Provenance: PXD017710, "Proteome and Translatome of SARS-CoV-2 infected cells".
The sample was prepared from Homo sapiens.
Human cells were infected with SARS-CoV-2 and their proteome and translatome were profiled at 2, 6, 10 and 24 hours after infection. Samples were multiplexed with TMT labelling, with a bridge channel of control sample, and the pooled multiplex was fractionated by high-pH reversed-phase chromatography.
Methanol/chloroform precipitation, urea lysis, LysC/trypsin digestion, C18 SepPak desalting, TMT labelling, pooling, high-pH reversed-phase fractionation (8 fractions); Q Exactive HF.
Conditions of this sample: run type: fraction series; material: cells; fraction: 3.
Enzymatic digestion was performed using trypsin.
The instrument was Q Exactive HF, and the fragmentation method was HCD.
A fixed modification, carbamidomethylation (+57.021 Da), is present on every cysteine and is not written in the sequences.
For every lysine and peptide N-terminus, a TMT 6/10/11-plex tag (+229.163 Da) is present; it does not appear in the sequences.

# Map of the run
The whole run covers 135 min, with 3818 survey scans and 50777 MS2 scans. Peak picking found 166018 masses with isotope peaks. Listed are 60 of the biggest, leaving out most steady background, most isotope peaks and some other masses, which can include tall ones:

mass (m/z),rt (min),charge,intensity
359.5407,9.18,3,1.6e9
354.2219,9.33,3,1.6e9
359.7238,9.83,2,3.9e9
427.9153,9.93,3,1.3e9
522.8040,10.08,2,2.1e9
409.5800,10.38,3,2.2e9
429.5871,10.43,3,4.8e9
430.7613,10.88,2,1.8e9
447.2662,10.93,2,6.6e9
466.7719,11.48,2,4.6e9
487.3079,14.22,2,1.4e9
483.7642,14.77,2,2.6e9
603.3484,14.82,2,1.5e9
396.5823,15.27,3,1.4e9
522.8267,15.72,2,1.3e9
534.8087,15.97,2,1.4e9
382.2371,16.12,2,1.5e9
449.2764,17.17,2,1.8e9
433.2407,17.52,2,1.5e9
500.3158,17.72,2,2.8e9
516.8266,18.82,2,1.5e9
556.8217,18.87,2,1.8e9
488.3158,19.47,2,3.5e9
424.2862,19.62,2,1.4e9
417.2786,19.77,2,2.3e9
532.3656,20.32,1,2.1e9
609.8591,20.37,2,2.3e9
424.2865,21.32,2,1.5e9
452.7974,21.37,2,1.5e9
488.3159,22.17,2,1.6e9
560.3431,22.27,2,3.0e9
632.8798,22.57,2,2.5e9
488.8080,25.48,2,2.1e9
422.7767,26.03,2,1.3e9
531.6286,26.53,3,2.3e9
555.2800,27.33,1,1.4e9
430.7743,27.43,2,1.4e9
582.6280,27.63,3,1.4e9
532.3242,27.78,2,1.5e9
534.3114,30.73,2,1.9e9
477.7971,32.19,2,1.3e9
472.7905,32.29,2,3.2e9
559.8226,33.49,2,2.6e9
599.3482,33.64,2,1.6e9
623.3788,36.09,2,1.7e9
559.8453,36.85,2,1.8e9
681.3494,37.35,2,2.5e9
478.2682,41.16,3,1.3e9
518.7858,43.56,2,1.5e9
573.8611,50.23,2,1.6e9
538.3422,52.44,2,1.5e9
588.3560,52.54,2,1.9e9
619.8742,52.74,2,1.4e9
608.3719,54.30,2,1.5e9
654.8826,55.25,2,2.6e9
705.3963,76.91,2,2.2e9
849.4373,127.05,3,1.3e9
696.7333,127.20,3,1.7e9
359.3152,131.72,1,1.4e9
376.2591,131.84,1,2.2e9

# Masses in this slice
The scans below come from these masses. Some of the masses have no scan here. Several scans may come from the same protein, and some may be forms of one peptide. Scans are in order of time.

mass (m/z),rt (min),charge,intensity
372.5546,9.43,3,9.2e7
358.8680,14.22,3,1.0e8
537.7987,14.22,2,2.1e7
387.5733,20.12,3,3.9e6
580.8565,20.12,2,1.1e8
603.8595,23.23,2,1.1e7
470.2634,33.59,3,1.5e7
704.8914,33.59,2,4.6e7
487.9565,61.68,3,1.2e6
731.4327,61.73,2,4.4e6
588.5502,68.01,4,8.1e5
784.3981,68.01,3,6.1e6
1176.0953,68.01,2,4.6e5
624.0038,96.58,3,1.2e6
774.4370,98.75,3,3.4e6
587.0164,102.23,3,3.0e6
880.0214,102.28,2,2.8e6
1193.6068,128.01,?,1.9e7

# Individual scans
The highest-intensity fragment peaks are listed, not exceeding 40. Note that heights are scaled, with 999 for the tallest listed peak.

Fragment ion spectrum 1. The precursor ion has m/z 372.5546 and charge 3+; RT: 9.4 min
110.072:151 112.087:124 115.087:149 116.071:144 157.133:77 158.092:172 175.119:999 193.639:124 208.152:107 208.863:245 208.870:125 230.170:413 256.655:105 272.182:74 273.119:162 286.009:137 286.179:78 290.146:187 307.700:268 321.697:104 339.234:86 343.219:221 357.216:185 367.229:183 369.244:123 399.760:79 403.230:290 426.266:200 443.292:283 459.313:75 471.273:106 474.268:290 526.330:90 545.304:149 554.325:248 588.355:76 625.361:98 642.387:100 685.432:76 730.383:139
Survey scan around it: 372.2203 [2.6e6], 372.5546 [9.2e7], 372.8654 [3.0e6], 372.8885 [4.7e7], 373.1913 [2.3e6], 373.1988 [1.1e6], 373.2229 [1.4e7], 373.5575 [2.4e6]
What each peak is: 112.087 -> imm. R-NH3; 158.092 -> y1-NH3+; 175.119 -> y1+; 193.639 -> b1++; 230.170 -> whole tag; 273.119 -> y2-NH3+; 286.179 -> b3++; 290.146 -> y2+; 321.697 -> b4++; 357.216 -> b5++; 403.230 -> y3+; 426.266 -> b2-NH3+; 443.292 -> b2+; 471.273 -> b7++; 474.268 -> y4+; 545.304 -> y5+; 554.325 -> b3-NH3+; 625.361 -> b4-NH3+; 642.387 -> b4+; 730.383 -> y7+
Top candidate: RGQAALDR
ID confidence: 0.99
Close rivals: none found

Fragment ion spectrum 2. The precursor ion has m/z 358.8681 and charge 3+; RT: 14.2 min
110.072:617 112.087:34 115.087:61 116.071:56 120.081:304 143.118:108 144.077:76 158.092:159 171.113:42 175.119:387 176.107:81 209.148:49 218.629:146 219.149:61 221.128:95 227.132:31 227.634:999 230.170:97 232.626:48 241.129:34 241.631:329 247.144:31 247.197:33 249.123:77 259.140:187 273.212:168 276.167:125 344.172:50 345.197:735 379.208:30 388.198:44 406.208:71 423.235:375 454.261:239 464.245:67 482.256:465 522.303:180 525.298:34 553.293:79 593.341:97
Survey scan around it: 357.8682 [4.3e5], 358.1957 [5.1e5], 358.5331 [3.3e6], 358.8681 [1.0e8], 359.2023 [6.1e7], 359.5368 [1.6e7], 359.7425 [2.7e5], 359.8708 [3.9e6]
What each peak is: 110.072 -> imm. H; 112.087 -> imm. R-NH3; 120.081 -> imm. F; 143.118 -> int(AV-CO); 158.092 -> y1-NH3+; 171.113 -> int(AV); 175.119 -> y1+; 219.149 -> int(VF-CO); 221.128 -> int(FT-CO); 230.170 -> whole tag; 232.626 -> b2-H2O++; 241.631 -> b2++; 247.144 -> int(VF); 249.123 -> int(FT); 259.140 -> y2-NH3+; 276.167 -> y2+; 345.197 -> b1+; 406.208 -> y3-NH3+; 423.235 -> y3+; 454.261 -> a2+; 464.245 -> b2-H2O+; 482.256 -> b2+; 522.303 -> y4+; 525.298 -> a3+; 553.293 -> b3+; 593.341 -> y5+
Top candidate: DHAVFTR
ID confidence: 0.99
Close rivals: none found

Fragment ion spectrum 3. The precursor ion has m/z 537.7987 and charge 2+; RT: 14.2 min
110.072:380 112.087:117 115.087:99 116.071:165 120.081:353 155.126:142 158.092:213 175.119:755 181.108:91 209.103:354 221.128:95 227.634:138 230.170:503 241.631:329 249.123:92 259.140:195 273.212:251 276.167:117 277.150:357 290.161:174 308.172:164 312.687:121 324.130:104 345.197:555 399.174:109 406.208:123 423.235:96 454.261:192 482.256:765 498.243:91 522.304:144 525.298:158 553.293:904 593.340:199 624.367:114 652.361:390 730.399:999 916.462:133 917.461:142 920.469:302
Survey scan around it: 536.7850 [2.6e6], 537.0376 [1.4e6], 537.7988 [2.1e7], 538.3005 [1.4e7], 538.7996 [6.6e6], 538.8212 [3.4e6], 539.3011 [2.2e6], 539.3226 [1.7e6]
Same neutral mass as scan 2, in a different charge state and at about the same time. Recurring here: that scan's b1+, b2+, b3+, y1+, y2+, y3+, y4+ and y5+.
What each peak is: 110.072 -> imm. H; 112.087 -> imm. R-NH3; 120.081 -> imm. F; 158.092 -> y1-NH3+; 175.119 -> y1+; 181.108 -> int(HA-CO); 209.103 -> int(HA); 221.128 -> int(FT-CO); 230.170 -> whole tag; 249.123 -> int(FT); 259.140 -> y2-NH3+; 276.167 -> y2+; 308.172 -> int(HAV); 345.197 -> b1+; 406.208 -> y3-NH3+; 423.235 -> y3+; 454.261 -> a2+; 482.256 -> b2+; 522.304 -> y4+; 525.298 -> a3+; 553.293 -> b3+; 593.340 -> y5+; 624.367 -> a4+; 652.361 -> b4+; 730.399 -> y6+
Top candidate: DHAVFTR
ID confidence: 0.99
Close rivals: none found

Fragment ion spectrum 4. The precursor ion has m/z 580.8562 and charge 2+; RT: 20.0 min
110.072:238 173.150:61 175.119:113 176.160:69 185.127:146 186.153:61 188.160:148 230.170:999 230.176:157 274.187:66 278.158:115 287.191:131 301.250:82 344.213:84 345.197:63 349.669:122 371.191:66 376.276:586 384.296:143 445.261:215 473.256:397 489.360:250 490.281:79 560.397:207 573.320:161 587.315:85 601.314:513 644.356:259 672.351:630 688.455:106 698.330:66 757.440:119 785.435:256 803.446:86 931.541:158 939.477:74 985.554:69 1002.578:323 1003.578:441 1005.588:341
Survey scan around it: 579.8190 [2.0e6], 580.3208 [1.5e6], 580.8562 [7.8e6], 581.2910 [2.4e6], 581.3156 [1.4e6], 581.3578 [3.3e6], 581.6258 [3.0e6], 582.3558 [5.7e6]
What each peak is: 185.127 -> int(AI); 230.170 -> whole tag; 287.191 -> b1+; 344.213 -> b2+; 376.276 -> y1+; 445.261 -> a3+; 473.256 -> b3+; 489.360 -> y2+; 560.397 -> y3+; 573.320 -> a4+; 601.314 -> b4+; 644.356 -> a5+; 672.351 -> b5+; 688.455 -> y4+; 757.440 -> a6+; 785.435 -> b6+
Top candidate: GGEQAIK
ID confidence: 0.99
Close rivals: none found

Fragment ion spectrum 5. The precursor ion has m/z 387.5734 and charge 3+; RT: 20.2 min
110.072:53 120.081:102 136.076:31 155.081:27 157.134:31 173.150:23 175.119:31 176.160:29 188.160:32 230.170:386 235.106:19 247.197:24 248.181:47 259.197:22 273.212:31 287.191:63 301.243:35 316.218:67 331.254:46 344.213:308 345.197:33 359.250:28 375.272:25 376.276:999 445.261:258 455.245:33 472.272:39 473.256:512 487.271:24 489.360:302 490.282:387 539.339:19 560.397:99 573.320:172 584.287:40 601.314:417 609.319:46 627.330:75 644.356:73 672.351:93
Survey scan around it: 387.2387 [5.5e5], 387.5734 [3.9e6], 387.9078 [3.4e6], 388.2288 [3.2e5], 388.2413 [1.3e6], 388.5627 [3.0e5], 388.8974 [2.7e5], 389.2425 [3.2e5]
The same neutral mass as scan 4, in a different charge state and at about the same time. Recurring here: that scan's b1+, b2+, b3+, b4+, b5+, y1+, y2+ and y3+.
What each peak is: 230.170 -> whole tag; 259.197 -> a1+; 287.191 -> b1+; 316.218 -> a2+; 344.213 -> b2+; 359.250 -> y1-NH3+; 376.276 -> y1+; 445.261 -> a3+; 455.245 -> b3-H2O+; 473.256 -> b3+; 489.360 -> y2+; 560.397 -> y3+; 573.320 -> a4+; 584.287 -> b4-NH3+; 601.314 -> b4+; 644.356 -> a5+; 672.351 -> b5+
Top candidate: GGEQAIK
ID confidence: 0.99
Close rivals: none found

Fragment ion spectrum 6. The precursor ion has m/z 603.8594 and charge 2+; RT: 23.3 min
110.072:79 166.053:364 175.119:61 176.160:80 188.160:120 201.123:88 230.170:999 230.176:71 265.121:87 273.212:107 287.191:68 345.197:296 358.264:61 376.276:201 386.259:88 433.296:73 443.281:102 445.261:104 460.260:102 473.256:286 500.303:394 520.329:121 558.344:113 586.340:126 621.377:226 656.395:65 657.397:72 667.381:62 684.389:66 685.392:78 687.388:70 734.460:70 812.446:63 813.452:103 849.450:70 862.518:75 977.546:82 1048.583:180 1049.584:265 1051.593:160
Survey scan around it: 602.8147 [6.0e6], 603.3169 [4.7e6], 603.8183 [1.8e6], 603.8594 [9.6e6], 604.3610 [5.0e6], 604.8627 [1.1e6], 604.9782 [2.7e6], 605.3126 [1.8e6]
What each peak is: 230.170 -> whole tag; 345.197 -> b1+; 358.264 -> y1-H2O+; 376.276 -> y1+; 433.296 -> y2+; 445.261 -> a2+; 473.256 -> b2+; 520.329 -> y3+; 558.344 -> a3+; 586.340 -> b3+; 621.377 -> y4+; 687.388 -> b4+; 734.460 -> y5+; 862.518 -> y6+
Top candidate: DQITSGK
ID confidence: 0.99
Close rivals: none found

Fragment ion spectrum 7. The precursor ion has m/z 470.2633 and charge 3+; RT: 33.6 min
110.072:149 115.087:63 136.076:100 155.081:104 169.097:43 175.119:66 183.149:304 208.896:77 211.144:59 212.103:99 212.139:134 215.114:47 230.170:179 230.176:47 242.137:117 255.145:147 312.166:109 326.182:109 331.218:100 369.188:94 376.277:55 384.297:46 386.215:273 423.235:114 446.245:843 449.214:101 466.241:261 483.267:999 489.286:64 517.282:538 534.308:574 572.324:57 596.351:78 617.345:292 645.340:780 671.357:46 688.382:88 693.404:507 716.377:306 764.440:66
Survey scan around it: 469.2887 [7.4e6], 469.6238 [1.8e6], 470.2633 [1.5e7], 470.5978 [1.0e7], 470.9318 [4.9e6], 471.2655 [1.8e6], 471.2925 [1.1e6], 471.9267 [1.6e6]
What each peak is: 155.081 -> int(PG); 169.097 -> int(AP); 175.119 -> y1+; 183.149 -> int(PL-CO); 211.144 -> int(PL); 212.103 -> int(PGG); 230.170 -> whole tag; 242.137 -> y5++; 255.145 -> y2-NH3+; 312.166 -> y3-NH3+; 331.218 -> b1+; 369.188 -> y4-NH3+; 386.215 -> y4+; 446.245 -> b2+; 466.241 -> y5-NH3+; 483.267 -> y5+; 489.286 -> a3+; 517.282 -> b3+; 596.351 -> y6+; 617.345 -> a4+; 645.340 -> b4+; 688.382 -> a5+; 693.404 -> y7+; 716.377 -> b5+; 764.440 -> y8+
Top candidate: TDAQAPLPGGPR
ID confidence: 0.99
Close rivals: none found

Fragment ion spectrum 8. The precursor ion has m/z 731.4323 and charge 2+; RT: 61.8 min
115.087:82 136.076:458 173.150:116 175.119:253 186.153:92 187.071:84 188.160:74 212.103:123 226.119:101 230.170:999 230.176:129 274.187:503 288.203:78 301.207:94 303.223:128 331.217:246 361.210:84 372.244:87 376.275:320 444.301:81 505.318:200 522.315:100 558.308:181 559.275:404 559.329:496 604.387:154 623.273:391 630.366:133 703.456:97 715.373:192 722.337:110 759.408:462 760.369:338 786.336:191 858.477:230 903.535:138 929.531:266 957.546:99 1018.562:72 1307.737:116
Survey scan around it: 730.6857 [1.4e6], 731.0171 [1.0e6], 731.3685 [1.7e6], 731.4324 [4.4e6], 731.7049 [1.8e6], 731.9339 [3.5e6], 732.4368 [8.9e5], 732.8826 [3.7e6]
What each peak is: 230.170 -> whole tag; 303.223 -> a1+; 331.217 -> b1+; 376.275 -> y1+; 444.301 -> b2+; 505.318 -> y2+; 559.329 -> b3+; 604.387 -> y3+; 630.366 -> b4+; 703.456 -> y4+; 759.408 -> b5+; 858.477 -> b6+; 903.535 -> y6+; 957.546 -> b7+; 1018.562 -> y7+
Top candidate: TLDAEVVEK
ID confidence: 0.99
Close rivals: none found

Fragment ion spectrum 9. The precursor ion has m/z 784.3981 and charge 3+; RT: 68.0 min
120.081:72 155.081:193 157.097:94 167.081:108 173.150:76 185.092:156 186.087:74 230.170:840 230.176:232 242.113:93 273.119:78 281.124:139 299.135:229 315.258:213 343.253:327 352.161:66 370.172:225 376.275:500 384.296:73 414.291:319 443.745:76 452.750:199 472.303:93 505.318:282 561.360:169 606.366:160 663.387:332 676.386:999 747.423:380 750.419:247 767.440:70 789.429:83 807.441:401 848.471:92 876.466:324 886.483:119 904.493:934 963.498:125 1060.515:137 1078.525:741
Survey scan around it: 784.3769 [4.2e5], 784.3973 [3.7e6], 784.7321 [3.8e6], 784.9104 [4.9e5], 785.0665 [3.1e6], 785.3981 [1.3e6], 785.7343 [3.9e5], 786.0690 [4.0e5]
What each peak is: 120.081 -> imm. F; 155.081 -> int(PG); 157.097 -> int(PS-CO); 167.081 -> int(PS-H2O); 185.092 -> int(PS); 186.087 -> int(NA); 230.170 -> whole tag; 242.113 -> int(PGS); 273.119 -> int(SNA); 281.124 -> int(PSN-H2O); 299.135 -> int(PSN); 315.258 -> a1+; 343.253 -> b1+; 370.172 -> int(PSNA); 376.275 -> y1+; 414.291 -> b2+; 443.745 -> y7-H2O++; 452.750 -> y7++; 505.318 -> y2+; 561.360 -> b3+; 606.366 -> y3+; 663.387 -> y4+; 676.386 -> b4+; 747.423 -> b5+; 750.419 -> y5+; 789.429 -> y6-H2O+; 807.441 -> y6+; 848.471 -> a6+; 876.466 -> b6+; 886.483 -> y7-H2O+; 904.493 -> y7+; 963.498 -> b7+; 1060.515 -> b8-H2O+; 1078.525 -> b8+
Top candidate: IAFDAESDPSNAPGSGTEK
ID confidence: 0.99
Close rivals: none found

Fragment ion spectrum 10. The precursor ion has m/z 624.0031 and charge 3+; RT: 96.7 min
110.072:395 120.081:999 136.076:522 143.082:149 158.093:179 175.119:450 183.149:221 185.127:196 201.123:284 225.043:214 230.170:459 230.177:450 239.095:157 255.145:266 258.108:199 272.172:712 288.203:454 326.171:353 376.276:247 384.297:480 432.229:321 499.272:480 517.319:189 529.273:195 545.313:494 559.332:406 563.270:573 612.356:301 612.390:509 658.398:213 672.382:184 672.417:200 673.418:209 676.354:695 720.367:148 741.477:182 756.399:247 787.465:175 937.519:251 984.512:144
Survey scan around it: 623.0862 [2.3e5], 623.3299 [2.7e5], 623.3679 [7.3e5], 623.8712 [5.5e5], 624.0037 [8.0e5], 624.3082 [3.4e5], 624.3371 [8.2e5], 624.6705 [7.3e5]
What each peak is: 158.093 -> y1-NH3+; 175.119 -> y1+; 230.170 -> whole tag; 255.145 -> y2-NH3+; 272.172 -> y2+; 326.171 -> int(PLD); 499.272 -> b3-CH4SO+; 529.273 -> y4+; 563.270 -> b3+; 612.356 -> b4-CH4SO+; 676.354 -> b4+; 756.399 -> y6+; 937.519 -> b7-CH4SO+; 984.512 -> y8+
Top candidate: M(ox)GELPLDINIQEPR
ID confidence: 0.99
Close rivals: none found

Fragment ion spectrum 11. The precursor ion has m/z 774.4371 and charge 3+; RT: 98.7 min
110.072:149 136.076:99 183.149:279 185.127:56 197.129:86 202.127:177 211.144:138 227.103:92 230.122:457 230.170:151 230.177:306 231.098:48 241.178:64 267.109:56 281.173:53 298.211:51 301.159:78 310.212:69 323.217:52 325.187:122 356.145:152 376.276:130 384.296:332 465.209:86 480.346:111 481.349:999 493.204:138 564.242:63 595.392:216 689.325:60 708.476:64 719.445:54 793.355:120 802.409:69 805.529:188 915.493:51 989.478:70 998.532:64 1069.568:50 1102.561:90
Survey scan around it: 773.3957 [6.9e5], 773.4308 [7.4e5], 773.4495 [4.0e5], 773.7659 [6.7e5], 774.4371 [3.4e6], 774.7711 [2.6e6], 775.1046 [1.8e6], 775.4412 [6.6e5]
What each peak is: none made
Top candidate: unidentified

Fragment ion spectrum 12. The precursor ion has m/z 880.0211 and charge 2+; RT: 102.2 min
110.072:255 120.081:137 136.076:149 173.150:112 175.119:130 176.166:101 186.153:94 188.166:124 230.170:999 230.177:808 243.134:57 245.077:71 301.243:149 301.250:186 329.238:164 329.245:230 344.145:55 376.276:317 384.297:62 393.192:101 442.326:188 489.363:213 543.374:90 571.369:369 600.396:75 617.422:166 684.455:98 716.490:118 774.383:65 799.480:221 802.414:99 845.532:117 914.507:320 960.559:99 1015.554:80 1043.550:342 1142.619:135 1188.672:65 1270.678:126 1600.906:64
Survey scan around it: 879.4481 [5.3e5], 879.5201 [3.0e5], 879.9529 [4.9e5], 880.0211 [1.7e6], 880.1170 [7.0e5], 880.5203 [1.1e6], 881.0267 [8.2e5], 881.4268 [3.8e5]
What each peak is: 230.170 -> whole tag; 376.276 -> y1+; 489.363 -> y2+; 543.374 -> a3+; 571.369 -> b3+; 600.396 -> y3-NH3+; 617.422 -> y3+; 684.455 -> b4+; 799.480 -> b5+; 960.559 -> y6+; 1142.619 -> b8+; 1188.672 -> y8+; 1270.678 -> b9+
Top candidate: IEVLDNTQQLK
ID confidence: 0.98
Close rivals: none found

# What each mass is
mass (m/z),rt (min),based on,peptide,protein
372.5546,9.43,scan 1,RGQAALDR,RPL13A
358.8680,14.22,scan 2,DHAVFTR,DNAJA1
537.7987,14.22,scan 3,DHAVFTR,DNAJA1
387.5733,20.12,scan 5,GGEQAIK,DNAJA1 (or a close relative)
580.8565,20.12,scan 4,GGEQAIK,DNAJA1 (or a close relative)
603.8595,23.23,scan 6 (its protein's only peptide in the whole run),DQITSGK,CHEK2 (rests on one peptide)
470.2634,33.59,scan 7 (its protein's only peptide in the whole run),TDAQAPLPGGPR,SLC67A1 (rests on one peptide)
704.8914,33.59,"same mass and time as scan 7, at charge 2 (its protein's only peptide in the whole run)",TDAQAPLPGGPR,SLC67A1 (rests on one peptide)
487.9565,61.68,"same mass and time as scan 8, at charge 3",TLDAEVVEK,NELFA
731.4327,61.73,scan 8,TLDAEVVEK,NELFA
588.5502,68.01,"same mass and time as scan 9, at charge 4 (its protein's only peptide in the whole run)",IAFDAESDPSNAPGSGTEK,ELMO2 (rests on one peptide)
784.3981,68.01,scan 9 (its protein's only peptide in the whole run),IAFDAESDPSNAPGSGTEK,ELMO2 (rests on one peptide)
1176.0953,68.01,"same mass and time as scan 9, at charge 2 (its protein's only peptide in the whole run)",IAFDAESDPSNAPGSGTEK,ELMO2 (rests on one peptide)
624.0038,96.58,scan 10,M(ox)GELPLDINIQEPR,SFXN3
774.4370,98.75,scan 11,unknown,-
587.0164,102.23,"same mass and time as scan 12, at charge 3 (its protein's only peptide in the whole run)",IEVLDNTQQLK,PAH (rests on one peptide)
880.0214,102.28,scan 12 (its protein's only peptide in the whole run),IEVLDNTQQLK,PAH (rests on one peptide)
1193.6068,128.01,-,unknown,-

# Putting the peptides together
- Scans 2, 3, 4 and 5: 2 peptides of DnaJ homolog subfamily A member 1 (DNAJA1, P31689). These scans cover residues 67-73 and 247-253 of its 397 residues. 1 of the peptides could also come from a close relative.